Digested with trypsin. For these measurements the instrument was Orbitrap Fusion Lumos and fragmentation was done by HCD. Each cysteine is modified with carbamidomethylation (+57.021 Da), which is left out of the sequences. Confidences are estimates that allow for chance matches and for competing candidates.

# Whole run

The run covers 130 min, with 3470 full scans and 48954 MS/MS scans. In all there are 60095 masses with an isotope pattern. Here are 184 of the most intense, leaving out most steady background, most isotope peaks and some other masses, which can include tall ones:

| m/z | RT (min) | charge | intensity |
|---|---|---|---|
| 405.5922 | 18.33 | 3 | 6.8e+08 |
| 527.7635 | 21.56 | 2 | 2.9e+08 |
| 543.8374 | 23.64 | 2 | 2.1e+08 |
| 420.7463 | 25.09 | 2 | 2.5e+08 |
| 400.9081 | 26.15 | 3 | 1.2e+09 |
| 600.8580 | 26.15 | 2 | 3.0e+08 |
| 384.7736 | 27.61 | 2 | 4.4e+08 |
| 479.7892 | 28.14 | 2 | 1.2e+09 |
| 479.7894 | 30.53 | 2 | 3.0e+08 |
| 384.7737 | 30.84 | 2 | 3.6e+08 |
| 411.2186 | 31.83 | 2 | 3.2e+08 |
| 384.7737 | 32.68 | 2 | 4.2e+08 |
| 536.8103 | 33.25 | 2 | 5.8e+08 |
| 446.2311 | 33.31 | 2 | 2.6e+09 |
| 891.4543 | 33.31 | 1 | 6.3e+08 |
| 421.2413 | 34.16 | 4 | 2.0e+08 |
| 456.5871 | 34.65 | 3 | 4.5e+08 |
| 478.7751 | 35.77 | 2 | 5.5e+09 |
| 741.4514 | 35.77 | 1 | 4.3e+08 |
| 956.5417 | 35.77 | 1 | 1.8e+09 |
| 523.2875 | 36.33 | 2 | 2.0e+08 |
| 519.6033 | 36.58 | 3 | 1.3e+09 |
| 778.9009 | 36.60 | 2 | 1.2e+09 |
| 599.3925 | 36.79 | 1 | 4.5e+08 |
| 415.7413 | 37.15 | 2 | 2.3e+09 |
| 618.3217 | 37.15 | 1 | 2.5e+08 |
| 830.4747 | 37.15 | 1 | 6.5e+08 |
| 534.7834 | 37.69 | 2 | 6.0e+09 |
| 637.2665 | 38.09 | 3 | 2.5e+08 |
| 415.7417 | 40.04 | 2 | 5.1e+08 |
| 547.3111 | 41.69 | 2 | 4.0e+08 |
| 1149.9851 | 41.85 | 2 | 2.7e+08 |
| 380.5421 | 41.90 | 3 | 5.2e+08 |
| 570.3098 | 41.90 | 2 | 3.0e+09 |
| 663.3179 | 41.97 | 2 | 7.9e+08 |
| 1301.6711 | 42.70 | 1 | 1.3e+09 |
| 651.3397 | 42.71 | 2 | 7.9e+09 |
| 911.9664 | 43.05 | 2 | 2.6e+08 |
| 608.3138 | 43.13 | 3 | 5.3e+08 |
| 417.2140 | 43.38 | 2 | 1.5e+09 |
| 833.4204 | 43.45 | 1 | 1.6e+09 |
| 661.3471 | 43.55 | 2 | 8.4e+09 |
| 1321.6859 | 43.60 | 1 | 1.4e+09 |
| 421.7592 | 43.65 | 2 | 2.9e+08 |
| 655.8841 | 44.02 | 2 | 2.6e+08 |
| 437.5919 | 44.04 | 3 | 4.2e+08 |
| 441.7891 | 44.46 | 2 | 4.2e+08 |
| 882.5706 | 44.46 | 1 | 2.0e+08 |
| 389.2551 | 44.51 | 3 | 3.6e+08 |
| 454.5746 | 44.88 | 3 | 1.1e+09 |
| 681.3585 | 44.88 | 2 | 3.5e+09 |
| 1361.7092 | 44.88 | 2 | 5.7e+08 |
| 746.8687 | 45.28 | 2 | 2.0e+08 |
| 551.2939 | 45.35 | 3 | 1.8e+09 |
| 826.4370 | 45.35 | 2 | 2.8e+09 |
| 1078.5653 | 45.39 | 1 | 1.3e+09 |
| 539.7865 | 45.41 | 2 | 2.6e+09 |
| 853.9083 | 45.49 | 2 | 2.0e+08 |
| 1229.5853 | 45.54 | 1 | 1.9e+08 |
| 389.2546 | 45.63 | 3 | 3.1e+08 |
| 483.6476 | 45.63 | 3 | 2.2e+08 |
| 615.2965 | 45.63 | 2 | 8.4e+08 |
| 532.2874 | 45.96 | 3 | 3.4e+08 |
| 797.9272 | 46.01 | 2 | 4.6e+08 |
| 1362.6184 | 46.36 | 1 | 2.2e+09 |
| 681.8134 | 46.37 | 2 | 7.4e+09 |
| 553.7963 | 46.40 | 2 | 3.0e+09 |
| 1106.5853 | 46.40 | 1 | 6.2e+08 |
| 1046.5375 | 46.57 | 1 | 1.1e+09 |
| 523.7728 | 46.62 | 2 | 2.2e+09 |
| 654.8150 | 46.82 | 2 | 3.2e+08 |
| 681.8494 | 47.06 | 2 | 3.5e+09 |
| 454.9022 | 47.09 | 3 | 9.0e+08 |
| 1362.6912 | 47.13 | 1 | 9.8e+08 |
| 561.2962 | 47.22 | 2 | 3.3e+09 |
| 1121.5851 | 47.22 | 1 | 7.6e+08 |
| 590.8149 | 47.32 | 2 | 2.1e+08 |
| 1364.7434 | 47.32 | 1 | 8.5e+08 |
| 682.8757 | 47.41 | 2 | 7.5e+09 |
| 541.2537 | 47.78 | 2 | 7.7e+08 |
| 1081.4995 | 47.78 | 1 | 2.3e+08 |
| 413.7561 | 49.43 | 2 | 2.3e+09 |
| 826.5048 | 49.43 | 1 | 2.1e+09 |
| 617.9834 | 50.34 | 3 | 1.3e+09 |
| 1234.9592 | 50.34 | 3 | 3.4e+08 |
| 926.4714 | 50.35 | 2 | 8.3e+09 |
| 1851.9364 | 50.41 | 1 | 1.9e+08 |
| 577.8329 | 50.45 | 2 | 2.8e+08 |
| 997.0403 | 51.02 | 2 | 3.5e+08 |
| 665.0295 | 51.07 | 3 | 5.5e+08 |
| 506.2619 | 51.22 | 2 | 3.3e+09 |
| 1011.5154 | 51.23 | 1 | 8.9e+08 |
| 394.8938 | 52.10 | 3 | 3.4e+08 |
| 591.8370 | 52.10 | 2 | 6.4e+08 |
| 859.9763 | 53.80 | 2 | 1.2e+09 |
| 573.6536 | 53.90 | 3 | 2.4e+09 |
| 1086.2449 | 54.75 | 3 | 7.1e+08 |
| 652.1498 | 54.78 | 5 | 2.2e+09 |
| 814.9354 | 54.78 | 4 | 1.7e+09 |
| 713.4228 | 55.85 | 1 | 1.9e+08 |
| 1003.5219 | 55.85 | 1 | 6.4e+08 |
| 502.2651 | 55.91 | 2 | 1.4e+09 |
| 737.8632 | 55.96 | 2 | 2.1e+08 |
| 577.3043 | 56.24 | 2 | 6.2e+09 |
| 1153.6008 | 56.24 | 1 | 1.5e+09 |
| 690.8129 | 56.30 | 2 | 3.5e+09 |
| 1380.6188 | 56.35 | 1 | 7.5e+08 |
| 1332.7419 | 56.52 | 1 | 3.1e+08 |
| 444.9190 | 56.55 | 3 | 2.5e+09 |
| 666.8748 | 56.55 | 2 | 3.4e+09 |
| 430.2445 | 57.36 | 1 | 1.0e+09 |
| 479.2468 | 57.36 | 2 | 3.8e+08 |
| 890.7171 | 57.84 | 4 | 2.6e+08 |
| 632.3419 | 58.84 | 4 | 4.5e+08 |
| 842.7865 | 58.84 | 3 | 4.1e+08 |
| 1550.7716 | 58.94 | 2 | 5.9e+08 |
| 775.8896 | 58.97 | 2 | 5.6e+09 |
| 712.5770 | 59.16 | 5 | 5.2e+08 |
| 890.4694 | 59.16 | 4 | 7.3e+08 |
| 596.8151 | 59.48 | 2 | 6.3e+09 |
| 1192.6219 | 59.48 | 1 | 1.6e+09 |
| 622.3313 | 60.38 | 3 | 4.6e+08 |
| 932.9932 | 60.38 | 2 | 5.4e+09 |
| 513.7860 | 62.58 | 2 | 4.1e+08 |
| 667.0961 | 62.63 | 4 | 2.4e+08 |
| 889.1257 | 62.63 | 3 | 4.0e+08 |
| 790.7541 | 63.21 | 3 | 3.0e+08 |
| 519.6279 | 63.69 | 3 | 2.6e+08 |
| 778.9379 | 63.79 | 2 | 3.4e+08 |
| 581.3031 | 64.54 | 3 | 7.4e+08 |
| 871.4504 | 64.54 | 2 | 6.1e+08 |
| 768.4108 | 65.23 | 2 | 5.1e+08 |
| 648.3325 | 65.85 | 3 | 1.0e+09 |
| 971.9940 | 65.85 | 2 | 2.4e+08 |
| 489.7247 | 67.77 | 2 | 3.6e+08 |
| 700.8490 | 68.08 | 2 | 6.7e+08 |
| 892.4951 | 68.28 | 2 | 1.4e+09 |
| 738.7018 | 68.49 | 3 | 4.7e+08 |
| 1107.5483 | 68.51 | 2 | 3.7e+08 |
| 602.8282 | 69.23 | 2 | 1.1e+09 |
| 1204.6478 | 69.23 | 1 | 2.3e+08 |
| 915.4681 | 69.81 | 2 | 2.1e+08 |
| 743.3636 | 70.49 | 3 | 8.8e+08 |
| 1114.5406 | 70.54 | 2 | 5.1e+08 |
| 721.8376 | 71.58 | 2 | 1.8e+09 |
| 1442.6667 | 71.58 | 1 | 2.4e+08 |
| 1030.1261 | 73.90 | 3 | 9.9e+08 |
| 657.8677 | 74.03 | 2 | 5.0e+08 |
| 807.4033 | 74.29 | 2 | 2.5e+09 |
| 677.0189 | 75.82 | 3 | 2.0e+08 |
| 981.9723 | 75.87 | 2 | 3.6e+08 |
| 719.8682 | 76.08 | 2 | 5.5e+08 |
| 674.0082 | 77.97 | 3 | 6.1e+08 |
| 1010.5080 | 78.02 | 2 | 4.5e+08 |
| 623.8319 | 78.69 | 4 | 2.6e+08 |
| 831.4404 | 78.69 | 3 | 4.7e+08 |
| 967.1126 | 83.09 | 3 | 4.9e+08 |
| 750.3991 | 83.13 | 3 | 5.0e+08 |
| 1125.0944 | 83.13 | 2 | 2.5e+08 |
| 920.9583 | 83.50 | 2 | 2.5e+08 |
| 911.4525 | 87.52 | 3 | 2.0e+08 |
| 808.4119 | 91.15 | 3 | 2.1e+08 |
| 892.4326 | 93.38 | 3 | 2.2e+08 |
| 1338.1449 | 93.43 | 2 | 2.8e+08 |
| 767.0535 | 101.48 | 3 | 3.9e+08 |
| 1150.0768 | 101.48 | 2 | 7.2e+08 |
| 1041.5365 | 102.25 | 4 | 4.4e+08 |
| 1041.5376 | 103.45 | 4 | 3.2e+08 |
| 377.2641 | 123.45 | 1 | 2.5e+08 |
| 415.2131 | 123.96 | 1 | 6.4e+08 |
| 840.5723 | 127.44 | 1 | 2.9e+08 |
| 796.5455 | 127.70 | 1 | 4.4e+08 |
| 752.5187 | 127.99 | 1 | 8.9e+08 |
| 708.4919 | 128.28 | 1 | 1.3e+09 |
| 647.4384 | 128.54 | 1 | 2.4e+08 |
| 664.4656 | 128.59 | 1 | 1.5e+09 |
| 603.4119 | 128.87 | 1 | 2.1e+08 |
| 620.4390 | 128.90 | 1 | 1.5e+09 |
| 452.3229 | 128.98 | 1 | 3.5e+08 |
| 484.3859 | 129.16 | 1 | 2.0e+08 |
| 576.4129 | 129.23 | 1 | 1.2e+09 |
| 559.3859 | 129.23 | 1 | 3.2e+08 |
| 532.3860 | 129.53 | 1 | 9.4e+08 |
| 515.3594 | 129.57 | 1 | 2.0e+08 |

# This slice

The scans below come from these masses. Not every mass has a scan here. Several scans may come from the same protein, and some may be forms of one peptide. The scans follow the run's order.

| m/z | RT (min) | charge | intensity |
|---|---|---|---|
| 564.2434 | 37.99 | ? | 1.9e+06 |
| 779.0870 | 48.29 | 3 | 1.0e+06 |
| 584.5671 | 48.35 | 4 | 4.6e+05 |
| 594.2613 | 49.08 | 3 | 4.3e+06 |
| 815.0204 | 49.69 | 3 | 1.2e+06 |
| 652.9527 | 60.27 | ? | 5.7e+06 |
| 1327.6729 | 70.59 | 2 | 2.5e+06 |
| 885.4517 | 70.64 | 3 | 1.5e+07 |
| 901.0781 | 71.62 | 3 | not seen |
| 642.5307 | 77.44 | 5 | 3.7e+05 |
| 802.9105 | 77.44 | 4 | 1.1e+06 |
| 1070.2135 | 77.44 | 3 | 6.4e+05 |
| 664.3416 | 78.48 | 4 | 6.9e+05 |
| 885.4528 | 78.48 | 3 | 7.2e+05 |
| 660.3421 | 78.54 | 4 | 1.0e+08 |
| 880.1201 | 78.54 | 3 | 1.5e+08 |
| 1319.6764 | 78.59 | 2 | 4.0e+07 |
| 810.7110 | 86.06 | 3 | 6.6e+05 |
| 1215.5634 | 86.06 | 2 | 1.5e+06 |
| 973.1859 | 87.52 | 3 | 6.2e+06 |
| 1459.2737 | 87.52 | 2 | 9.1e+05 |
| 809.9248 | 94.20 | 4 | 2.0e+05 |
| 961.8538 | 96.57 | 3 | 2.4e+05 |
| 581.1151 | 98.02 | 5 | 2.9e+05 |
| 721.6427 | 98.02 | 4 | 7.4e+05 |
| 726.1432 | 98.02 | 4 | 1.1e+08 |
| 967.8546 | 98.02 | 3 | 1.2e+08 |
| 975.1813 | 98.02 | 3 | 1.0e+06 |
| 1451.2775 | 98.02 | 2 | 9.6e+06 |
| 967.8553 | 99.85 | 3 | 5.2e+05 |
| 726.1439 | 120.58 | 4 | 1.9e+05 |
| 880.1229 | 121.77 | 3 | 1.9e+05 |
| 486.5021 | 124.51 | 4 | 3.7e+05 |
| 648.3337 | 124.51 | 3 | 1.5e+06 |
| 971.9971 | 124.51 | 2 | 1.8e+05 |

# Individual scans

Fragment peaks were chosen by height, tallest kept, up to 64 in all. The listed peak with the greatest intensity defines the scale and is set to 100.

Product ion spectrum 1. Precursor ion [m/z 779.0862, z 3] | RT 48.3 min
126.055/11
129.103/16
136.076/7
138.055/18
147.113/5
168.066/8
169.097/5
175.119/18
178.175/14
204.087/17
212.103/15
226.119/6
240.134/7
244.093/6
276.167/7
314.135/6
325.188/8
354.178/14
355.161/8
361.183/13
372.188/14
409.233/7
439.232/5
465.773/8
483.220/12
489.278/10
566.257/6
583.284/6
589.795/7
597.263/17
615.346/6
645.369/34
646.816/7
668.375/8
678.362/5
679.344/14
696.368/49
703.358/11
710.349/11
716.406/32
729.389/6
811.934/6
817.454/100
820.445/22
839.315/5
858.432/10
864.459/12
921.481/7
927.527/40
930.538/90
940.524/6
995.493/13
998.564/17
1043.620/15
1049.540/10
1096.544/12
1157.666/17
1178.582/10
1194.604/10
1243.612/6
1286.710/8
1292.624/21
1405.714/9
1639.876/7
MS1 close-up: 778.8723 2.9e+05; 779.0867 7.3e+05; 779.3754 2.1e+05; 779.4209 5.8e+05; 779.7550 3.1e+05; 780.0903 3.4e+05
Assignments:
PA internal: 169.10
y1: 175.12
NP internal: 212.10
b4-H2O++: 226.12
b2-H2O: 240.13
EN internal: 244.09
PNL internal: 325.19
b3-H2O: 354.18
b3-NH3: 355.16
y3: 361.18
b3: 372.19
y8++: 409.23
NPNL internal: 439.23
y9++: 465.77
PAGQE internal: 483.22
y4: 489.28
b5-NH3: 566.26
b5: 583.28
b11++: 589.80
PAGQEN internal: 597.26
y6: 645.37
b12++: 646.82
a6: 668.38
b6-H2O: 678.36
b6-NH3: 679.34
b6: 696.37
b13++: 703.36
y7: 716.41
y16-NH3++: 811.93
y8: 817.45
y16++: 820.45
b8: 864.46
b9: 921.48
y9: 930.54
y10: 1043.62
b10: 1049.54
y11: 1157.67
b11: 1178.58
y12: 1286.71
b12: 1292.62
b13: 1405.71
y16: 1639.88
Top hit: KENPNLPAGQENIITAGVKGER (high)

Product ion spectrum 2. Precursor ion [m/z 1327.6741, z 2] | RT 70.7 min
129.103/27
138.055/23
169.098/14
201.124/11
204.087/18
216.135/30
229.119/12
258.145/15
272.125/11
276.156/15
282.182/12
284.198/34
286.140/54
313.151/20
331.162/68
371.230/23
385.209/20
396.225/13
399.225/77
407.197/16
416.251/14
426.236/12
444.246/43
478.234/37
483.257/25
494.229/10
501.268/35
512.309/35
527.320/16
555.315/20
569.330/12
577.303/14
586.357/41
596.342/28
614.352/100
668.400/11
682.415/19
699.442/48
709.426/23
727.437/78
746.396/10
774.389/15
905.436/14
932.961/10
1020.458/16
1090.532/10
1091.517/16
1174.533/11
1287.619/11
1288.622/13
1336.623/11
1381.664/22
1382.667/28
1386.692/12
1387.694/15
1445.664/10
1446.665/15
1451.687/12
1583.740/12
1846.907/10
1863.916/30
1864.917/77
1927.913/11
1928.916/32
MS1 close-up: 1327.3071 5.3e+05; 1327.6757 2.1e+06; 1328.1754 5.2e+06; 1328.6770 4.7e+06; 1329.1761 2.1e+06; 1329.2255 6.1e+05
Assignments:
y1-H2O: 129.10
b2: 216.14
y2-H2O: 258.15
y2: 276.16
IPA internal: 282.18
IGL internal: 284.20
DIG internal: 286.14
b3-H2O: 313.15
b3: 331.16
PAIN internal: 396.23
DIGL internal: 399.23
y3: 407.20
a4: 416.25
b4-H2O: 426.24
b4: 444.25
y4: 478.23
b5-H2O: 483.26
b5: 501.27
y5: 577.30
a6: 586.36
b6-H2O: 596.34
b6: 614.35
a7: 699.44
b7-H2O: 709.43
b7: 727.44
y10-CH4SO: 1090.53
y13-CH4SO: 1381.66
y13-CH4SO iso1: 1382.67
y13: 1445.66
y13 iso1: 1446.67
y18-CH4SO: 1863.92
y18: 1927.91
Top hit: SKDIGLIPAINSPGHM(ox)DAMLVAMEK (medium) or SKDIGLIPAINSPGHMDAM(ox)LVAMEK (very low)

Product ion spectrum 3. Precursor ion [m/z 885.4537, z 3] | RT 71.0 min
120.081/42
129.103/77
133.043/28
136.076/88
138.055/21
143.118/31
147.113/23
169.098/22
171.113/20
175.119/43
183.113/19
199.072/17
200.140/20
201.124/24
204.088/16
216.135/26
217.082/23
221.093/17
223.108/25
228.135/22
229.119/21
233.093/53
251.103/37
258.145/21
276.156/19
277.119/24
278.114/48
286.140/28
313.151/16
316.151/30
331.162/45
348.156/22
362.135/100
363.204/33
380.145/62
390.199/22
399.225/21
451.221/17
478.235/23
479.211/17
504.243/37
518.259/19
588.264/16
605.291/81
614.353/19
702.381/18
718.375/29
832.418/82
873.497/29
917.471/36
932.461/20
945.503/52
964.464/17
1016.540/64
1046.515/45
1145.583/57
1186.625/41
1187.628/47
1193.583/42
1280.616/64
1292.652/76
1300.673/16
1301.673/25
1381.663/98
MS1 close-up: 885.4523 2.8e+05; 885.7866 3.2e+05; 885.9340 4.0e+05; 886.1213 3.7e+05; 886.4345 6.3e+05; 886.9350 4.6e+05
Assignments:
y1-H2O: 129.10
y1: 147.11
b2: 216.14
y2-H2O: 258.15
y2: 276.16
b3-H2O: 313.15
b3: 331.16
y4: 478.24
b6: 614.35
b18++: 917.47
y18-CH4SO++: 932.46
y18++: 964.46
Top hit: SKDIGLIPAINSPGHM(ox)DAMLVAMEK (medium) or SKDIGLIPAINSPGHMDAM(ox)LVAMEK (very low)
Another precursor seems to contribute: YSEVFEAINITNNEK [z=2] - b2 251.10, b3 380.15, y3 390.20, b4 479.21, y4 504.24, y5 605.29, y6 718.38, y7 832.42, y8 945.50, y9 1016.54, y10 1145.58, y11 1292.65, b12 1381.66

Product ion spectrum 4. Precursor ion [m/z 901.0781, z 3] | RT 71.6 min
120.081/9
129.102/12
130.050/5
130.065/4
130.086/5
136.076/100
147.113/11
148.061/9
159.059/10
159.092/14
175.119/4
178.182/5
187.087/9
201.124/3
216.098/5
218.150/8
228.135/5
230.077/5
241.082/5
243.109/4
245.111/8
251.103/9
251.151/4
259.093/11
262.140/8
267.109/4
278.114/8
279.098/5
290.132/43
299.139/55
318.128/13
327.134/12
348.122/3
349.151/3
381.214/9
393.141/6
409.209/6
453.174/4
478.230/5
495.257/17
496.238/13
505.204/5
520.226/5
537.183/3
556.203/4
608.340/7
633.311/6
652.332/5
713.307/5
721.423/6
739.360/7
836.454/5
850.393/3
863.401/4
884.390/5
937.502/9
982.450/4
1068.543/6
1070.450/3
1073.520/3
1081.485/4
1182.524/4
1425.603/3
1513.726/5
Assignments:
y1-H2O: 129.10
y1-NH3: 130.09
immonium Y: 136.08
y1: 147.11
y2-NH3: 201.12
SQ internal: 216.10
y2: 218.15
IN internal: 228.14
ND internal: 230.08
HL internal: 251.15
YN internal: 278.11
a2: 299.14
TES internal: 318.13
b2: 327.13
MTD internal: 348.12
NYA internal: 349.15
y3: 381.21
YND internal: 393.14
y4-NH3: 478.23
y4: 495.26
PNGNH internal: 520.23
b4: 556.20
y5: 608.34
y11-H2O++: 633.31
y6: 721.42
y7: 836.45
y8: 937.50
y9: 1068.54
y19++: 1073.52
y13: 1513.73
Top hit: YYNDPNGNHLTESQMTDLINYAK (high)

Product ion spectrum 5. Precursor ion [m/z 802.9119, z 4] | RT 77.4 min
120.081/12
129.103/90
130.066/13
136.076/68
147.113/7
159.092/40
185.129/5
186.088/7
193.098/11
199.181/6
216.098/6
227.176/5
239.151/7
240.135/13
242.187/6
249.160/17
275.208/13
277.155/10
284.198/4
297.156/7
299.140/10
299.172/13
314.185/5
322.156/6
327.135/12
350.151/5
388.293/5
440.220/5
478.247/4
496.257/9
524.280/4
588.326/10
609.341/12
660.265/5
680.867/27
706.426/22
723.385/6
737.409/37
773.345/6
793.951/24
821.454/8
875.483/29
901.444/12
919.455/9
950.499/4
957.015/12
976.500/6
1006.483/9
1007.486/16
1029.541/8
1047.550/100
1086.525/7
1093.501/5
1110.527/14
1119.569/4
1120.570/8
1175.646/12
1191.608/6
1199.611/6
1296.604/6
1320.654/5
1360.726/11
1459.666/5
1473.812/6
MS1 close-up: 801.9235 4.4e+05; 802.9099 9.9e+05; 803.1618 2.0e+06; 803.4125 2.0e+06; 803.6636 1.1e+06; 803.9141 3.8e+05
Assignments:
immonium F: 120.08
y1-H2O: 129.10
immonium Y: 136.08
y1: 147.11
immonium W: 159.09
GQ internal: 186.09
a2: 193.10
IL-CO internal: 199.18
NT internal: 216.10
IL internal: 227.18
LK internal: 242.19
YI-CO internal: 249.16
y2: 275.21
YI internal: 277.16
YY-CO internal: 299.14
LGQ internal: 299.17
GQK internal: 314.19
WY-CO internal: 322.16
YY internal: 327.14
WY internal: 350.15
y3: 388.29
YYI internal: 440.22
b4-H2O: 478.25
b4: 496.26
y10++: 524.28
y11++: 588.33
b5: 609.34
y13++: 680.87
y7: 706.43
b6: 723.39
y14++: 737.41
y15++: 793.95
y8: 821.45
y16++: 875.48
y9: 950.50
y17++: 957.02
y10-H2O: 1029.54
y10: 1047.55
b10-NH3: 1093.50
b10: 1110.53
y11: 1175.65
b11: 1296.60
y13: 1360.73
b12: 1459.67
y14: 1473.81
Top hit: GYKFLNTNGDWYYILGQKPEDGGGFLKK (high)
Another precursor seems to contribute: LAVEALSSLDGDLSGR [z=2] - b2 185.13, b3 284.20, y9 919.46, y10 1006.48, y11 1119.57

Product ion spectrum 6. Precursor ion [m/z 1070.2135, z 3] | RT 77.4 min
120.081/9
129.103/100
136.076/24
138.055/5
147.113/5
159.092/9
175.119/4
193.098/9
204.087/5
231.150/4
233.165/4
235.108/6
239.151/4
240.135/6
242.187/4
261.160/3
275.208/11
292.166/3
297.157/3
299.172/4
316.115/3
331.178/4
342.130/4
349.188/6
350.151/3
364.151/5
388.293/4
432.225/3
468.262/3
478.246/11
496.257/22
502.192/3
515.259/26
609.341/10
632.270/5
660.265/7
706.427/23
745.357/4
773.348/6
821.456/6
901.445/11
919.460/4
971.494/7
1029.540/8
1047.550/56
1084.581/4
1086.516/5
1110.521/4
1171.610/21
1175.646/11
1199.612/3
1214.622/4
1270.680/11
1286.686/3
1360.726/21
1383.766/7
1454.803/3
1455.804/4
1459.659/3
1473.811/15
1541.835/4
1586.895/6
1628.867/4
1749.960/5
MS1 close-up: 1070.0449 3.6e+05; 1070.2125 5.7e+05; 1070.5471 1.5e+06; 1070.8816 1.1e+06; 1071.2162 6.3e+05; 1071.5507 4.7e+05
The same neutral mass as scan 5, at another charge and at about the same time. The peaks in common include that scan's y2, y3, y7, y8, y10, y11, y13 and y14.
Assignments:
immonium F: 120.08
y1-H2O: 129.10
immonium Y: 136.08
y1: 147.11
immonium W: 159.09
a2: 193.10
FL-CO internal: 233.17
LK internal: 242.19
FL internal: 261.16
y2: 275.21
YK internal: 292.17
LGQ internal: 299.17
b3-H2O: 331.18
PED internal: 342.13
b3: 349.19
WY internal: 350.15
y3: 388.29
a4: 468.26
b4-H2O: 478.25
b4: 496.26
b5: 609.34
y7: 706.43
y8: 821.46
y10-H2O: 1029.54
y10: 1047.55
b10: 1110.52
y11: 1175.65
y12-NH3: 1286.69
y13: 1360.73
y14-H2O: 1455.80
b12: 1459.66
y14: 1473.81
y15: 1586.90
y16: 1749.96
Top hit: GYKFLNTNGDWYYILGQKPEDGGGFLKK (high)

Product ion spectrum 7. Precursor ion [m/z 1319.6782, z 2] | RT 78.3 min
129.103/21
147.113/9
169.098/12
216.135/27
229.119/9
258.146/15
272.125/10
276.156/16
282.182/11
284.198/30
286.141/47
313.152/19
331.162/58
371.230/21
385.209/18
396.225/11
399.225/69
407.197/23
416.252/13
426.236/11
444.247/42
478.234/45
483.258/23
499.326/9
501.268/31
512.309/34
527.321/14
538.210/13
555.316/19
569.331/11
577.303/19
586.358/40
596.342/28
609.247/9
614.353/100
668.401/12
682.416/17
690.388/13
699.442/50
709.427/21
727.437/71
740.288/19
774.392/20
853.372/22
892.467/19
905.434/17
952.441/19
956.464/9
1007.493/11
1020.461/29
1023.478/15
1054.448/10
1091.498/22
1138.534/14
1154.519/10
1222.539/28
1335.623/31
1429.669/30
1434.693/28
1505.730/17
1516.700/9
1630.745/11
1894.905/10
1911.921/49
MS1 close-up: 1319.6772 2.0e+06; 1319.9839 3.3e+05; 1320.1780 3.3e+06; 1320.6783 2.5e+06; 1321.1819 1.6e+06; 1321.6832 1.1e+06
Assignments:
y1-H2O: 129.10
y1: 147.11
PA internal: 169.10
b2: 216.14
DI internal: 229.12
y2-H2O: 258.15
y2: 276.16
IPA internal: 282.18
IGL internal: 284.20
DIG internal: 286.14
b3-H2O: 313.15
b3: 331.16
PAIN internal: 396.23
DIGL internal: 399.23
y3: 407.20
a4: 416.25
b4-H2O: 426.24
b4: 444.25
y4: 478.23
b5-H2O: 483.26
b5: 501.27
PGHMD internal: 538.21
y5: 577.30
a6: 586.36
b6-H2O: 596.34
PGHMDA internal: 609.25
b6: 614.35
y6: 690.39
a7: 699.44
b7-H2O: 709.43
b7: 727.44
y8: 892.47
y18++: 956.46
y9: 1007.49
y10: 1138.53
y13: 1429.67
y14: 1516.70
y15: 1630.75
y18-NH3: 1894.91
y18: 1911.92
Top hit: SKDIGLIPAINSPGHMDAMLVAMEK (high)

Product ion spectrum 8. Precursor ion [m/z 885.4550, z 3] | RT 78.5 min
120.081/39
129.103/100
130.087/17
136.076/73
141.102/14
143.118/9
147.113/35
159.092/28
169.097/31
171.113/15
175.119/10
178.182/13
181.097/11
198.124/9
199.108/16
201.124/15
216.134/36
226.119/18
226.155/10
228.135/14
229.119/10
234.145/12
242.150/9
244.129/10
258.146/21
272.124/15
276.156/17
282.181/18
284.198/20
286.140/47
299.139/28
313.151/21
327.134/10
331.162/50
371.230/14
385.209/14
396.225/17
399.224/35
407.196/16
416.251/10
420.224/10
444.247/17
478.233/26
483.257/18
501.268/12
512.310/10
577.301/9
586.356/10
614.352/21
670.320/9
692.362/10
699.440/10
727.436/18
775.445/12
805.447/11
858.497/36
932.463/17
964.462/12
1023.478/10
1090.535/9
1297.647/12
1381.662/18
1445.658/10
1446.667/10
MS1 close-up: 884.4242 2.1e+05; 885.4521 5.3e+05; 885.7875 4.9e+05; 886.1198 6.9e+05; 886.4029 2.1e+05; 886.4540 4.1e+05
Against scan 7, this peptide measures about 16.00 Da heavier. Recurring here: that scan's b5, b6, b7, y1, y2, y3, y4 and y5. Moved by the same mass, divided by the ion's charge: scan 7's y9 to 1023.48, y13 to 1445.66, y18++ to 964.46.
Assignments:
y1-H2O: 129.10
y1-NH3: 130.09
y1: 147.11
b2-H2O: 198.12
b2-NH3: 199.11
b2: 216.13
y2-H2O: 258.15
y2: 276.16
IPA internal: 282.18
IGL internal: 284.20
DIG internal: 286.14
b3-H2O: 313.15
b3: 331.16
PAIN internal: 396.23
DIGL internal: 399.22
y3: 407.20
a4: 416.25
b4: 444.25
y4: 478.23
b5-H2O: 483.26
b5: 501.27
y5: 577.30
a6: 586.36
b6: 614.35
a7: 699.44
b7: 727.44
y18-CH4SO++: 932.46
y18++: 964.46
y9: 1023.48
y10-CH4SO: 1090.54
y13-CH4SO: 1381.66
y13: 1445.66
y13 iso1: 1446.67
Top hit: SKDIGLIPAINSPGHMDAM(ox)LVAMEK (fairly high) or SKDIGLIPAINSPGHM(ox)DAMLVAMEK (very low)

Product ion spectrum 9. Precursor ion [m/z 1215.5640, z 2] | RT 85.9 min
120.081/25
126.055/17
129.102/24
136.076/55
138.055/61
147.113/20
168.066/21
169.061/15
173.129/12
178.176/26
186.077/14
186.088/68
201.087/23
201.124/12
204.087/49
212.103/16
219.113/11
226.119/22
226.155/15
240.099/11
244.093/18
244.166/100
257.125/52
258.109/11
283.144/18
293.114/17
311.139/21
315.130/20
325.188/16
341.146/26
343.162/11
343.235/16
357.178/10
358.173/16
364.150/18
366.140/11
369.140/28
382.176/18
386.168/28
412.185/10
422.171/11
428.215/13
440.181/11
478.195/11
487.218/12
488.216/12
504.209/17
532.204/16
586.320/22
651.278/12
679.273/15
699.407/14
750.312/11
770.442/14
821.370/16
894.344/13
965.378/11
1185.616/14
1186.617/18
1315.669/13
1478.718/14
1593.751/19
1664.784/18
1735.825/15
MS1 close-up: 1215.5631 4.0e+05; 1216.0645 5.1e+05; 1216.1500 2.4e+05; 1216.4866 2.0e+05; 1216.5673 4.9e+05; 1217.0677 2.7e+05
Assignments:
immonium F: 120.08
y1-H2O: 129.10
immonium Y: 136.08
y1: 147.11
b2-NH3: 169.06
b2: 186.09
y2-H2O: 226.16
b3-NH3: 240.10
y2: 244.17
b3: 257.13
AAD internal: 258.11
NAE internal: 315.13
NEV internal: 343.16
y3: 343.24
LNE internal: 357.18
a4: 358.17
AEY internal: 364.15
b4-NH3: 369.14
YFA internal: 382.18
b4: 386.17
EYF-H2O internal: 422.17
ALNE internal: 428.22
EYF internal: 440.18
NAEY internal: 478.20
b5-NH3: 532.20
y5: 586.32
b6-NH3: 679.27
y6: 699.41
b7-NH3: 750.31
y7: 770.44
y11: 1185.62
y11 iso1: 1186.62
Top hit: ANAEYFAADYESAEQALNEVPK (fairly high)

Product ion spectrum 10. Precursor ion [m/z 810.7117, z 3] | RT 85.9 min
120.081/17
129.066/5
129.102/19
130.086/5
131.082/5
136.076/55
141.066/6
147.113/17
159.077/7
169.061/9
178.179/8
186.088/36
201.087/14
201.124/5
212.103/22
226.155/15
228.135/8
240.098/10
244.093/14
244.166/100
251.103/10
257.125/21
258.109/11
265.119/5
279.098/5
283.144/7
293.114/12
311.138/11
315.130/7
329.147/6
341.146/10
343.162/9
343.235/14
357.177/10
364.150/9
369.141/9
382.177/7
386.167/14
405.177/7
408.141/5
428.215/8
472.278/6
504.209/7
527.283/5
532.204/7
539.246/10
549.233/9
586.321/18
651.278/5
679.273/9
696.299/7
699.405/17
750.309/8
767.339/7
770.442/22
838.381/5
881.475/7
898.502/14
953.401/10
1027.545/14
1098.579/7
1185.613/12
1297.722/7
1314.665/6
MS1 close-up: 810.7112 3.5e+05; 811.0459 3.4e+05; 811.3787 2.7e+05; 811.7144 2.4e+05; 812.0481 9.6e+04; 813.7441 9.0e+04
The same neutral mass as scan 9, in a different charge state and at about the same time. Shared peaks include that scan's b4, y1, y2, y3, y5, y6, y7 and y11.
Assignments:
immonium F: 120.08
y1-H2O: 129.10
y1-NH3: 130.09
SA-CO internal: 131.08
immonium Y: 136.08
SA-H2O internal: 141.07
y1: 147.11
SA internal: 159.08
b2-NH3: 169.06
b2: 186.09
AE internal: 201.09
y2-H2O: 226.16
LN internal: 228.14
b3-NH3: 240.10
NE internal: 244.09
y2: 244.17
DY-CO internal: 251.10
b3: 257.13
EQ internal: 258.11
EY-CO internal: 265.12
DY internal: 279.10
YF-CO internal: 283.14
EY internal: 293.11
YF internal: 311.14
NAE internal: 315.13
AEQ internal: 329.15
NEV internal: 343.16
y3: 343.24
LNE internal: 357.18
AEY internal: 364.15
b4-NH3: 369.14
YFA internal: 382.18
b4: 386.17
FAAD internal: 405.18
DYE internal: 408.14
ALNE internal: 428.22
y4: 472.28
b5-NH3: 532.20
b5: 549.23
y5: 586.32
b6-NH3: 679.27
b6: 696.30
y6: 699.41
b7-NH3: 750.31
b7: 767.34
y7: 770.44
b8: 838.38
y8-NH3: 881.48
y8: 898.50
b9: 953.40
y9: 1027.55
y10: 1098.58
y11: 1185.61
y12: 1314.67
Top hit: ANAEYFAADYESAEQALNEVPK (high)

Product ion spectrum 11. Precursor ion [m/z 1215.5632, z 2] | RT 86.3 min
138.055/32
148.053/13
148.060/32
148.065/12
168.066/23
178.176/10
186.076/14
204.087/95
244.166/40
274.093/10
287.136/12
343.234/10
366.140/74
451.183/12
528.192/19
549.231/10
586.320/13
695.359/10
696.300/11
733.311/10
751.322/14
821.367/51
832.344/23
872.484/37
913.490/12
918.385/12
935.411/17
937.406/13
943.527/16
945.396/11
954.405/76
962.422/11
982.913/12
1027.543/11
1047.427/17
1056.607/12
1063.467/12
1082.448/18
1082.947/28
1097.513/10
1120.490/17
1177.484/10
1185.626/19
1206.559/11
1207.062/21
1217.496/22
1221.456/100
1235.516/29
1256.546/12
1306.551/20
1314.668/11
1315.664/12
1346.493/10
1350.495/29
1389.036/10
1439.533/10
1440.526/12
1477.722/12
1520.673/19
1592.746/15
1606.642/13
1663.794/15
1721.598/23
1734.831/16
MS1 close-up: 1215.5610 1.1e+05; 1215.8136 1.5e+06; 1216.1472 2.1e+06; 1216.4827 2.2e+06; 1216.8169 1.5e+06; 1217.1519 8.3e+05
Same neutral mass as scan 10, in a different charge state and at about the same time. The peaks in common include that scan's b5, b6, y2, y3, y5 and y9.
Assignments:
y2: 244.17
y3: 343.23
b5: 549.23
y5: 586.32
b6: 696.30
y9: 1027.54
p-H2O++: 1206.56
p-H2O++ iso1: 1207.06
y13: 1477.72
y14: 1592.75
y15: 1663.79
y16: 1734.83
Top hit: ANAEYFAADYESAEQALNEVPK (high)

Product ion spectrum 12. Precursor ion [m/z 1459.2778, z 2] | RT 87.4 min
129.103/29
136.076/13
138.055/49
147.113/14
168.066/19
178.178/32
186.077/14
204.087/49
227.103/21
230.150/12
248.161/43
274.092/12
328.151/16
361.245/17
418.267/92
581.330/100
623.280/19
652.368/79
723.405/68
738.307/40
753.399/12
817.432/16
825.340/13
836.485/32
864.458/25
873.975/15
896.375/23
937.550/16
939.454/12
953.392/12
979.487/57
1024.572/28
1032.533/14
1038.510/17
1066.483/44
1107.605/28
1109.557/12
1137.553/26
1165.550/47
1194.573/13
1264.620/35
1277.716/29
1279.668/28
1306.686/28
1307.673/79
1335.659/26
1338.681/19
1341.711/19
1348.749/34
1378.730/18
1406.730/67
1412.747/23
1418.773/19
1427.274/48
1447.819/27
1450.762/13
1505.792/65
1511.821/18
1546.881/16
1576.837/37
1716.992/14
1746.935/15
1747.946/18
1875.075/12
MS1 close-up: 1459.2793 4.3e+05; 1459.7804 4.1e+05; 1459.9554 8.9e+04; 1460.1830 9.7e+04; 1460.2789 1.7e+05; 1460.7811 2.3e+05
Assignments:
y1-H2O: 129.10
immonium Y: 136.08
y1: 147.11
PE internal: 227.10
y2-H2O: 230.15
y2: 248.16
PET internal: 328.15
y3: 361.25
y4: 418.27
y5: 581.33
PETGTH internal: 623.28
y6: 652.37
y7: 723.41
b15++: 753.40
b17++: 817.43
y8: 836.49
b8: 864.46
b18++: 873.98
b9: 979.49
y10: 1024.57
b21-H2O++: 1032.53
y11-CH4SO: 1107.61
a11: 1109.56
b11: 1137.55
b12: 1194.57
y13-CH4SO: 1277.72
a13: 1279.67
y27-CH4SO++: 1306.69
b13: 1307.67
y27++: 1338.68
y13: 1341.71
y14-CH4SO: 1348.75
a14: 1378.73
b14: 1406.73
y14: 1412.75
p-CH4SO++: 1427.27
y15-CH4SO: 1447.82
p-NH3++: 1450.76
b15: 1505.79
y15: 1511.82
y16-CH4SO: 1546.88
b16: 1576.84
y18-CH4SO: 1716.99
b18: 1746.94
b18 iso1: 1747.95
Top hit: KLPETGTHDSAGLVVAGLM(ox)STLAAYGLTK (high)

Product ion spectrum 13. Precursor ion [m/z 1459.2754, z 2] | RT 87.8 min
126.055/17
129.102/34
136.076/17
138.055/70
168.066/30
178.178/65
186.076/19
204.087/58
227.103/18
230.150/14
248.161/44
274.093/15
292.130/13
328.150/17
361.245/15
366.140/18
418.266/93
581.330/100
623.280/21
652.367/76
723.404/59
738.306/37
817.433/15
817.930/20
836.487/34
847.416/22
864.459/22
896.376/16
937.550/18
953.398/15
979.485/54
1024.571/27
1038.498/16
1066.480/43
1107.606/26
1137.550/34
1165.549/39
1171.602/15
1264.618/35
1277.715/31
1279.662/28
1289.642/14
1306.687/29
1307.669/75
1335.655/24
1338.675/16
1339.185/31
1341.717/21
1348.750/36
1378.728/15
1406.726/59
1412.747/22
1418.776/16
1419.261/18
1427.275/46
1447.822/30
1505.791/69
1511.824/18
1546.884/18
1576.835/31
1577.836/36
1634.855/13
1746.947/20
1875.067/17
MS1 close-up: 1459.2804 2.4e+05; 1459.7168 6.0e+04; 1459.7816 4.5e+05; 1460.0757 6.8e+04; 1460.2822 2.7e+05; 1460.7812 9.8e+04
Same precursor as scan 12 and at about the same time. Recurring here: that scan's y6, y7, y8, y10, y13, y14, y15 and y27++.
Assignments:
y1-H2O: 129.10
immonium Y: 136.08
PE internal: 227.10
y2-H2O: 230.15
y2: 248.16
AYG internal: 292.13
PET internal: 328.15
y3: 361.25
y4: 418.27
y5: 581.33
PETGTH internal: 623.28
y6: 652.37
y7: 723.40
b17++: 817.43
b17++ iso1: 817.93
y8: 836.49
b8: 864.46
b9: 979.49
y10: 1024.57
y11-CH4SO: 1107.61
b11: 1137.55
y11: 1171.60
y13-CH4SO: 1277.72
a13: 1279.66
b13-H2O: 1289.64
y27-CH4SO++: 1306.69
b13: 1307.67
y27++: 1338.68
y27++ iso1: 1339.19
y13: 1341.72
y14-CH4SO: 1348.75
a14: 1378.73
b14: 1406.73
y14: 1412.75
p-CH4SO++: 1427.28
y15-CH4SO: 1447.82
b15: 1505.79
y15: 1511.82
y16-CH4SO: 1546.88
b16: 1576.84
b16 iso1: 1577.84
b18: 1746.95
y20-CH4SO: 1875.07
Top hit: KLPETGTHDSAGLVVAGLM(ox)STLAAYGLTK (high)

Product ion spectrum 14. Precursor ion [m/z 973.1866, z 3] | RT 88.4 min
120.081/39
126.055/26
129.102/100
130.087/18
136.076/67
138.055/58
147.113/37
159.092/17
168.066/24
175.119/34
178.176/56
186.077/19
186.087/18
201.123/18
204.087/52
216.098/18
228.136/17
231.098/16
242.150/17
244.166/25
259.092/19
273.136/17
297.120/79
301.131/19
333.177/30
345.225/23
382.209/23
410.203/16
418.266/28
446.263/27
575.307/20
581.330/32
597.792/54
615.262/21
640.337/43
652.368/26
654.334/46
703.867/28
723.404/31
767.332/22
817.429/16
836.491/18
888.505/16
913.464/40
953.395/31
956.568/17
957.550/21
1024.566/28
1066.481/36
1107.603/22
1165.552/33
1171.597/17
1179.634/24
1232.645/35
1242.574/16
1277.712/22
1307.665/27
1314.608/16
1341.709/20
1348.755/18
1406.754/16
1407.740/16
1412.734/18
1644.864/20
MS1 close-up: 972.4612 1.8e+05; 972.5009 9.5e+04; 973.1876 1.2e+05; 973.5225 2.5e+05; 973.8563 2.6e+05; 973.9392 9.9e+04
Same neutral mass as scan 13, at another charge. Shared peaks include scan 13's y5, y6, y7, y8, y10, y11, y13 and y14.
Assignments:
y1-H2O: 129.10
y1-NH3: 130.09
immonium Y: 136.08
y1: 147.11
y4-NH3++: 201.12
SAG internal: 216.10
VAG internal: 228.14
AGL internal: 242.15
y4: 418.27
y5: 581.33
b12++: 597.79
y6: 652.37
b13++: 654.33
b14++: 703.87
y7: 723.40
b17++: 817.43
y8: 836.49
y10: 1024.57
y11-CH4SO: 1107.60
y11: 1171.60
y13-CH4SO: 1277.71
b13: 1307.67
y13: 1341.71
y14-CH4SO: 1348.76
y14: 1412.73
Top hit: KLPETGTHDSAGLVVAGLM(ox)STLAAYGLTK (high)

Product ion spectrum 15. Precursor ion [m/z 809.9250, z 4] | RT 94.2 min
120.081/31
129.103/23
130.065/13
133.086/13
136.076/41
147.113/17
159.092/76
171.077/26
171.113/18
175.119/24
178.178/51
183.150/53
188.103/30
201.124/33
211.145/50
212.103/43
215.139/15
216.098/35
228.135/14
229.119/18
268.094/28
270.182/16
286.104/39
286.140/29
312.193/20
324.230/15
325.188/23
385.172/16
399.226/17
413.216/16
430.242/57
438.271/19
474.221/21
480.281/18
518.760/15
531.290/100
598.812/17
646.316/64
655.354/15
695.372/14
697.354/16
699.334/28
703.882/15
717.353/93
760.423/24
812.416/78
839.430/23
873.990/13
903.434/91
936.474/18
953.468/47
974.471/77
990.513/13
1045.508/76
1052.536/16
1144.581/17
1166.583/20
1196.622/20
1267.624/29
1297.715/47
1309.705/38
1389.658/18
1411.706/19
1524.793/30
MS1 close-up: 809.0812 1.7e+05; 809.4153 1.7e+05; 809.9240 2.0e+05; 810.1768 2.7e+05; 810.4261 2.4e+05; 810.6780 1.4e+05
Assignments:
immonium W: 159.09
IG internal: 171.11
y1: 175.12
PI-CO internal: 183.15
a2: 188.10
DI-CO internal: 201.12
PI internal: 211.15
IT internal: 215.14
b2: 216.10
IGG internal: 228.14
DI internal: 229.12
TPS internal: 286.14
TPI internal: 312.19
IPI internal: 324.23
ADTP internal: 385.17
PITS internal: 399.23
y4-NH3: 413.22
y4: 430.24
PIIGG internal: 438.27
y5: 531.29
y6: 646.32
b7-H2O: 695.37
b14-H2O++: 697.35
y7: 717.35
y8: 903.43
y9: 974.47
y10: 1045.51
y11: 1144.58
y14: 1389.66
b14: 1411.71
b15: 1524.79
Top hit: NTPITSVPKTEGADIPIIGGMVAAWADTPSAR (fairly high)
Another precursor seems to contribute: DSTVAVVVYDITNVNSFQQTTK [z=3] - y1 147.11, b5 474.22, y7 839.43, y8 953.47, y9 1052.54, y10 1166.58, y11 1267.62

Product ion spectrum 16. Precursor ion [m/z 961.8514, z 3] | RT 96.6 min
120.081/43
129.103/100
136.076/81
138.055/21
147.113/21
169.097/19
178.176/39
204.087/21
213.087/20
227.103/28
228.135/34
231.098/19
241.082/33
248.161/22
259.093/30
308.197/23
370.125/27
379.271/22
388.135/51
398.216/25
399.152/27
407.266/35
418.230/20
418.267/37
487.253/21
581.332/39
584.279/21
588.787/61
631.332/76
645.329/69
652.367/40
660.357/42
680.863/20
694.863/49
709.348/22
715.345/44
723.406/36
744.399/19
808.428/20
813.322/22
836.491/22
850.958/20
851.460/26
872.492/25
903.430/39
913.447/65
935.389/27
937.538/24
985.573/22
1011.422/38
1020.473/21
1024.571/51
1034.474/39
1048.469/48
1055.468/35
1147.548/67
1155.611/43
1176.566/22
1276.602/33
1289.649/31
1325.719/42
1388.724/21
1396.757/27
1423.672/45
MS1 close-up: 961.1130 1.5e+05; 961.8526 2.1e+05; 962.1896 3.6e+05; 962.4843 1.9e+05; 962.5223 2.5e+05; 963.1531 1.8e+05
Against scan 13, this peptide measures about 34.00 Da lighter. Shared peaks include scan 13's y2, y4, y5, y6, y7, y8 and y10.
Assignments:
y1-H2O: 129.10
immonium Y: 136.08
y1: 147.11
VAG internal: 228.14
y2: 248.16
y4: 418.27
y5: 581.33
b12++: 588.79
b13++: 645.33
y6: 652.37
b14++: 694.86
y7: 723.41
b15++: 744.40
b17++: 808.43
y8: 836.49
y9: 937.54
y10: 1024.57
y11: 1155.61
b12: 1176.57
b13: 1289.65
y13: 1325.72
b14: 1388.72
y14: 1396.76
Top hit: KLPETGTHD(-h2o)SAGLVVAGLMSTLAAYGLTK (low) or KLPET(-h2o)GTHDSAGLVVAGLMSTLAAYGLTK (very low) or KLPETGT(-h2o)HDSAGLVVAGLMSTLAAYGLTK (very low) or KLPETGTHDS(-h2o)AGLVVAGLMSTLAAYGLTK (very low)

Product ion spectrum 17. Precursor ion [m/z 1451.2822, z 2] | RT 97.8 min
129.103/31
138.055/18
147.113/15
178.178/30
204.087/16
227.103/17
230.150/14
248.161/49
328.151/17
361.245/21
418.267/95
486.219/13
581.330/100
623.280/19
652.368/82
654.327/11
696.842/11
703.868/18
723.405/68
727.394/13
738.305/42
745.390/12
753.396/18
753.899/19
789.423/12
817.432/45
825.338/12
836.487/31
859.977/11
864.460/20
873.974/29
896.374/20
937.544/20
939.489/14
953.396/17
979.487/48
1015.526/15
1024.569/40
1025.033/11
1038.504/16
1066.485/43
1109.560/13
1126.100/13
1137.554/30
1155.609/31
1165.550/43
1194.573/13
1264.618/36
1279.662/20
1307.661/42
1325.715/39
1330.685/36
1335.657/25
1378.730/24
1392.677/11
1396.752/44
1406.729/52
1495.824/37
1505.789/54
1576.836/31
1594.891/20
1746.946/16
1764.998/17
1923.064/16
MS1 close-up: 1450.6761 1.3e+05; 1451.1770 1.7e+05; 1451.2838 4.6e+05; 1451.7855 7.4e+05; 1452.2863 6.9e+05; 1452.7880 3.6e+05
Relative to scan 13, the neutral mass is about 15.99 Da lighter. Shared peaks include scan 13's y2, y3, y4, y5, y6, y7, y8 and y10. Shifted by that mass, divided by the ion's charge: scan 13's y11 to 1155.61, y13 to 1325.72, y14 to 1396.75, y15 to 1495.82, y27++ to 1330.69.
Assignments:
y1-H2O: 129.10
y1: 147.11
PE internal: 227.10
y2-H2O: 230.15
y2: 248.16
PET internal: 328.15
y3: 361.25
y4: 418.27
PETGT internal: 486.22
y5: 581.33
PETGTH internal: 623.28
y6: 652.37
b14++: 703.87
y7: 723.41
b7: 727.39
b15++: 753.40
b15++ iso1: 753.90
b17++: 817.43
y8: 836.49
b8: 864.46
b18++: 873.97
y9: 937.54
b19++: 939.49
b9: 979.49
y10: 1024.57
a11: 1109.56
b11: 1137.55
y11: 1155.61
b12: 1194.57
a13: 1279.66
b13: 1307.66
y13: 1325.72
y27++: 1330.69
y14-H2O: 1378.73
y14: 1396.75
b14: 1406.73
y15: 1495.82
b15: 1505.79
b16: 1576.84
y16: 1594.89
b18: 1746.95
y18: 1765.00
y20: 1923.06
Top hit: KLPETGTHDSAGLVVAGLMSTLAAYGLTK (high)

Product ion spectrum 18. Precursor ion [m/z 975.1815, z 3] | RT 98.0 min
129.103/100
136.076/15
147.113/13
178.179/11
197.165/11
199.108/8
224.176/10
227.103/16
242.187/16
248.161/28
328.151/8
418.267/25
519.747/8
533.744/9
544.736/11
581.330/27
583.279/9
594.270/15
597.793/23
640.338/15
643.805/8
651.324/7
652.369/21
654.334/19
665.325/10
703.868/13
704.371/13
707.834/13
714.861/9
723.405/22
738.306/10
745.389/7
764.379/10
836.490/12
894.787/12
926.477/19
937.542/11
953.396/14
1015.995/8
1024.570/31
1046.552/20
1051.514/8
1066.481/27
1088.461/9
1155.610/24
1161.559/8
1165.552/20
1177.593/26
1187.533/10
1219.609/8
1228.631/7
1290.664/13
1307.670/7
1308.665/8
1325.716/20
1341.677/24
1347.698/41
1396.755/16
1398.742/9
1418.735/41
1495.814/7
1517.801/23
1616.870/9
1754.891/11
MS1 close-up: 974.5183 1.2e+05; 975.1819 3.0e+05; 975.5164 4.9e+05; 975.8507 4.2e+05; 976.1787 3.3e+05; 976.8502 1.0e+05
Assignments: no ion series assigned
Top hit: no peptide assigned

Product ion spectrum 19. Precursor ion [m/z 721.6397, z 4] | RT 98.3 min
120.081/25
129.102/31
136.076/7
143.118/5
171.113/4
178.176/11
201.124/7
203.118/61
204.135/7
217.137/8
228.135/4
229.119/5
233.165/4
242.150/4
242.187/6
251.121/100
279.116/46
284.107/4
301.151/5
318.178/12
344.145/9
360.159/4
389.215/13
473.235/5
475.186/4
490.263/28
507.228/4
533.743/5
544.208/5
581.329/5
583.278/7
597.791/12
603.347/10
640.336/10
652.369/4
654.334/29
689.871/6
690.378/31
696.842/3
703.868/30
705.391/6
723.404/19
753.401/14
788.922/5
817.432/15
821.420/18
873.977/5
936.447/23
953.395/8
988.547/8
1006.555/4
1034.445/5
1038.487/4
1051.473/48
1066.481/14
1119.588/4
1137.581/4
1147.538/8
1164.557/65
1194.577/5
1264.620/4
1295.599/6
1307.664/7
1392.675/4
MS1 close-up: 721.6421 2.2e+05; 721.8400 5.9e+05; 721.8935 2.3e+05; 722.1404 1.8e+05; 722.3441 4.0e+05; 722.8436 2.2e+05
Assignments:
y1-H2O: 129.10
immonium Y: 136.08
y4-NH3++: 201.12
VAG internal: 228.14
AGL internal: 242.15
b2: 242.19
y6-NH3++: 318.18
y5: 581.33
b12++: 597.79
y6: 652.37
b13++: 654.33
y14++: 689.87
b14++: 703.87
y7-H2O: 705.39
y7: 723.40
b15++: 753.40
b16++: 788.92
b17++: 817.43
b18++: 873.98
y10-H2O: 988.55
y10: 1006.56
y11-H2O: 1119.59
b12: 1194.58
b13: 1307.66
Top hit: KLPETGTHDSAGLVVAGLMST(-h2o)LAAYGLTK (very low) or KLPETGTHDSAGLVVAGLMS(-h2o)TLAAYGLTK (very low)

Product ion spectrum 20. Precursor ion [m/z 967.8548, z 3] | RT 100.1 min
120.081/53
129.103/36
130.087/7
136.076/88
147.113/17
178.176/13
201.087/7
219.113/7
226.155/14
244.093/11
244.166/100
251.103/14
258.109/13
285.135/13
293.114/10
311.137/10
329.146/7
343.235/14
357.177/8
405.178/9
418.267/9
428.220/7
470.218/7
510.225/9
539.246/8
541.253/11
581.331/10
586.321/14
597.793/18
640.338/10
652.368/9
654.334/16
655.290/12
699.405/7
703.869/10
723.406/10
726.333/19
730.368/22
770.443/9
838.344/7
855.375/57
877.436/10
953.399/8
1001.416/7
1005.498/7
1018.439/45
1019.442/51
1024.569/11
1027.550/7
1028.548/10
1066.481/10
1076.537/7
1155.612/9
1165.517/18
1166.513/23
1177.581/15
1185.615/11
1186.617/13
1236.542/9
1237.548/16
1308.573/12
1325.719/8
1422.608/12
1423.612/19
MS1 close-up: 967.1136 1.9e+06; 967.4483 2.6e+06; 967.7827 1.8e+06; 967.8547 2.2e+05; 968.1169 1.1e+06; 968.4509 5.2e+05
The same neutral mass as scan 17, in a different charge state, but 2 min later. The peaks in common include that scan's y1, y4, y5, y6, y7, y10, y11 and y13.
Assignments:
y1-H2O: 129.10
y1-NH3: 130.09
immonium Y: 136.08
y1: 147.11
y3-H2O: 343.24
y4: 418.27
y5: 581.33
b12++: 597.79
y6: 652.37
b13++: 654.33
b14++: 703.87
y7: 723.41
y10: 1024.57
y11: 1155.61
y13: 1325.72
Top hit: KLPETGTHDSAGLVVAGLMSTLAAYGLTK (fairly high)
Another precursor seems to contribute: HFANANAEYFAADYESAEQALNEVPK [z=3] - y2 244.17, b2 285.14, b4 470.22, b5 541.25, y5 586.32, y6 699.41, b7 726.33, y7 770.44, b8 855.38, b9 1018.44, y9 1027.55, b10 1165.52, y11 1185.62, b11 1236.54, b13 1422.61

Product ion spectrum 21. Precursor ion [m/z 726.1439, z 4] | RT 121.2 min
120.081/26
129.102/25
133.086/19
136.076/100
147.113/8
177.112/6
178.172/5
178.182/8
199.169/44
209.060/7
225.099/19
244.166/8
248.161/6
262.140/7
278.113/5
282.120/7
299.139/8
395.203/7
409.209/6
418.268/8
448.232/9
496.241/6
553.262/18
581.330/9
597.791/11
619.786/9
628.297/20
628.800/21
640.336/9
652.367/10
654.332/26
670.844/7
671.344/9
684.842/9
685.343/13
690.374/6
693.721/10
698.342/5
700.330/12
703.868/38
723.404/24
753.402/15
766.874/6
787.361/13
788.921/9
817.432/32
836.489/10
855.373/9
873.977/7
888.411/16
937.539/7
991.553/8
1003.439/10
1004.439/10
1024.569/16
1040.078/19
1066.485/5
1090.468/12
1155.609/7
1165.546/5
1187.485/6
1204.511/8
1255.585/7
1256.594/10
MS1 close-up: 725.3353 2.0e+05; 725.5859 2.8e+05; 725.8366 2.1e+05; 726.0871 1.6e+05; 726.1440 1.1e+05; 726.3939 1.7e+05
The same neutral mass as scan 17, in a different charge state, but 23 min later. The peaks in common include that scan's y4, y5, y6, y7, y8, y9, y10 and y11.
Assignments:
y1-H2O: 129.10
immonium Y: 136.08
y1: 147.11
y2: 248.16
y4: 418.27
y5: 581.33
b12++: 597.79
y6: 652.37
b13++: 654.33
b14++: 703.87
y7: 723.40
b15++: 753.40
b16++: 788.92
b17++: 817.43
y8: 836.49
b18++: 873.98
y9: 937.54
y10: 1024.57
y11: 1155.61
Top hit: KLPETGTHDSAGLVVAGLMSTLAAYGLTK (high)
Another precursor seems to contribute: SHGLKPMAFNDGIYYNSDTSFGSFDK [z=4] - b2 225.10, y2 262.14, b3 282.12, b4 395.20, y3 409.21, y4 496.24, y5 553.26, y6 700.33, y7 787.36, y8 888.41, y9 1003.44, y10 1090.47, y11 1204.51, b12 1255.59

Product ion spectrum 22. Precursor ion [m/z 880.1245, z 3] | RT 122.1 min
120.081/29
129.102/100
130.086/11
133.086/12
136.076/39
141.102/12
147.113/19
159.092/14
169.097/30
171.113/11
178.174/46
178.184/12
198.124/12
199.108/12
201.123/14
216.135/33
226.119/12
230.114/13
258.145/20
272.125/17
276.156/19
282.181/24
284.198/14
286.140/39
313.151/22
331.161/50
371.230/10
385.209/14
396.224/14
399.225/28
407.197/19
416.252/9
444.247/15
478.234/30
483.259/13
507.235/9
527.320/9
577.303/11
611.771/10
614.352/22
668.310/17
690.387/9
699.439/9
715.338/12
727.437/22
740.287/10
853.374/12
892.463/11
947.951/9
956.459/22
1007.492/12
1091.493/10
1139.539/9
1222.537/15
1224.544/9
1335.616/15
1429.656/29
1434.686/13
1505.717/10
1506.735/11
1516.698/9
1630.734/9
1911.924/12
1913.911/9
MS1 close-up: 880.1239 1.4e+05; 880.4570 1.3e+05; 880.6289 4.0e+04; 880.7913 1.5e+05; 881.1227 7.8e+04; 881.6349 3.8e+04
Same neutral mass as scan 7, in a different charge state, but 44 min later. The peaks in common include that scan's y6, y8, y9, y13, y14, y15, y18 and y18++.
Assignments:
y1-H2O: 129.10
y1-NH3: 130.09
PA-CO internal: 141.10
y1: 147.11
PA internal: 169.10
IG internal: 171.11
b2-H2O: 198.12
b2-NH3: 199.11
b2: 216.14
y2-H2O: 258.15
y2: 276.16
IPA internal: 282.18
IGL internal: 284.20
DIG internal: 286.14
b3-H2O: 313.15
b3: 331.16
PAIN internal: 396.22
DIGL internal: 399.23
y3: 407.20
a4: 416.25
b4: 444.25
y4: 478.23
b5-H2O: 483.26
y5: 577.30
b6: 614.35
y6: 690.39
a7: 699.44
y13++: 715.34
b7: 727.44
y8: 892.46
y18-NH3++: 947.95
y18++: 956.46
y9: 1007.49
y13: 1429.66
y14: 1516.70
y15: 1630.73
y18: 1911.92
Top hit: SKDIGLIPAINSPGHMDAMLVAMEK (high)

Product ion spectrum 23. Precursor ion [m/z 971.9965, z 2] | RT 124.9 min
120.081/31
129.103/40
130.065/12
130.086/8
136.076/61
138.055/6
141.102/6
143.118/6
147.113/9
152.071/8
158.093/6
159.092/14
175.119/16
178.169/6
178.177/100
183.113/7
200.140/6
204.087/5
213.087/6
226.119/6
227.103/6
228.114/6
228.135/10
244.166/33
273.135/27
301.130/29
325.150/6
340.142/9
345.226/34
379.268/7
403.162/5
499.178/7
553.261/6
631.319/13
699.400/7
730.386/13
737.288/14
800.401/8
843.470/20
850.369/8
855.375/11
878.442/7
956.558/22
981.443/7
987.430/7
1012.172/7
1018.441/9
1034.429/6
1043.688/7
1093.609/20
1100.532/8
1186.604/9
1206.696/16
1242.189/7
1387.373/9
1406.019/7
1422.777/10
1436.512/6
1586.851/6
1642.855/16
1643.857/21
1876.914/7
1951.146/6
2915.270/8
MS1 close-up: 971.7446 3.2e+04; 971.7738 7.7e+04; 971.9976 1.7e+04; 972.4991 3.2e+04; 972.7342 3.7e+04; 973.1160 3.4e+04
Assignments:
immonium Y: 136.08
y1-NH3: 158.09
y1: 175.12
a2: 273.14
b2: 301.13
b3-H2O: 340.14
y3: 345.23
y6: 631.32
y7: 730.39
b6: 737.29
y8: 843.47
b7: 850.37
y9: 956.56
b8: 987.43
y10: 1093.61
b9: 1100.53
y11: 1206.70
y13: 1422.78
y15: 1642.86
y15 iso1: 1643.86
Top hit: HYGYTDLHLLVGNDGLR (high)

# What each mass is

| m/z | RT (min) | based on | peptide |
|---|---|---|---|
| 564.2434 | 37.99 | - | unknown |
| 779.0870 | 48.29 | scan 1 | KENPNLPAGQENIITAGVKGER |
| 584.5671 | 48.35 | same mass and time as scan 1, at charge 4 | KENPNLPAGQENIITAGVKGER |
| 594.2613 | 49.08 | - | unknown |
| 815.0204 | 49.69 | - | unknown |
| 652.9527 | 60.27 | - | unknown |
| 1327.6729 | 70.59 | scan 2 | SKDIGLIPAINSPGHM(ox)DAMLVAMEK (site uncertain) |
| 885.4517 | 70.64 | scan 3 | SKDIGLIPAINSPGHM(ox)DAMLVAMEK (site uncertain) |
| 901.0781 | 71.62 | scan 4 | YYNDPNGNHLTESQMTDLINYAK |
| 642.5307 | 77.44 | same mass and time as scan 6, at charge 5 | GYKFLNTNGDWYYILGQKPEDGGGFLKK |
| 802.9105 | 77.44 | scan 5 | GYKFLNTNGDWYYILGQKPEDGGGFLKK |
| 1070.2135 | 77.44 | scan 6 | GYKFLNTNGDWYYILGQKPEDGGGFLKK |
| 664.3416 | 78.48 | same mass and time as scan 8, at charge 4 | SKDIGLIPAINSPGHMDAM(ox)LVAMEK (site uncertain) |
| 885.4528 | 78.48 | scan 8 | SKDIGLIPAINSPGHMDAM(ox)LVAMEK (site uncertain) |
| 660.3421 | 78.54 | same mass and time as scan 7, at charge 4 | SKDIGLIPAINSPGHMDAMLVAMEK |
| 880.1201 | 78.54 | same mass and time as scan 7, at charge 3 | SKDIGLIPAINSPGHMDAMLVAMEK |
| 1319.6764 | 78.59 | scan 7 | SKDIGLIPAINSPGHMDAMLVAMEK |
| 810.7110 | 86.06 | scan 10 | ANAEYFAADYESAEQALNEVPK |
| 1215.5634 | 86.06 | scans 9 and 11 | ANAEYFAADYESAEQALNEVPK |
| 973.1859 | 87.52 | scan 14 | KLPETGTHDSAGLVVAGLM(ox)STLAAYGLTK |
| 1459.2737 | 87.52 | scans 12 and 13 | KLPETGTHDSAGLVVAGLM(ox)STLAAYGLTK |
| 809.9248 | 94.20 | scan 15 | NTPITSVPKTEGADIPIIGGMVAAWADTPSAR |
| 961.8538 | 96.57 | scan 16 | KLPETGTHD(-h2o)SAGLVVAGLMSTLAAYGLTK (uncertain) |
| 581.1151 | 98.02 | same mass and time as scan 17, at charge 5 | KLPETGTHDSAGLVVAGLMSTLAAYGLTK |
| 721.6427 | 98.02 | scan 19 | KLPETGTHDSAGLVVAGLMST(-h2o)LAAYGLTK (only a guess) |
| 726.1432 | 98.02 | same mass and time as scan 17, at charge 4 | KLPETGTHDSAGLVVAGLMSTLAAYGLTK |
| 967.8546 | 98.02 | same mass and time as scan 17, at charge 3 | KLPETGTHDSAGLVVAGLMSTLAAYGLTK |
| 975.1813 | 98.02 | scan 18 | unknown |
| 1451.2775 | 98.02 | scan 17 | KLPETGTHDSAGLVVAGLMSTLAAYGLTK |
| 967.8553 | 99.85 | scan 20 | KLPETGTHDSAGLVVAGLMSTLAAYGLTK |
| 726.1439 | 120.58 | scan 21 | KLPETGTHDSAGLVVAGLMSTLAAYGLTK |
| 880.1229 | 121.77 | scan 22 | SKDIGLIPAINSPGHMDAMLVAMEK |
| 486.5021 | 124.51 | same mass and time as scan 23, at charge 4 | HYGYTDLHLLVGNDGLR |
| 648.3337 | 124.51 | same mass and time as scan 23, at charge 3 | HYGYTDLHLLVGNDGLR |
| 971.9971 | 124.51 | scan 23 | HYGYTDLHLLVGNDGLR |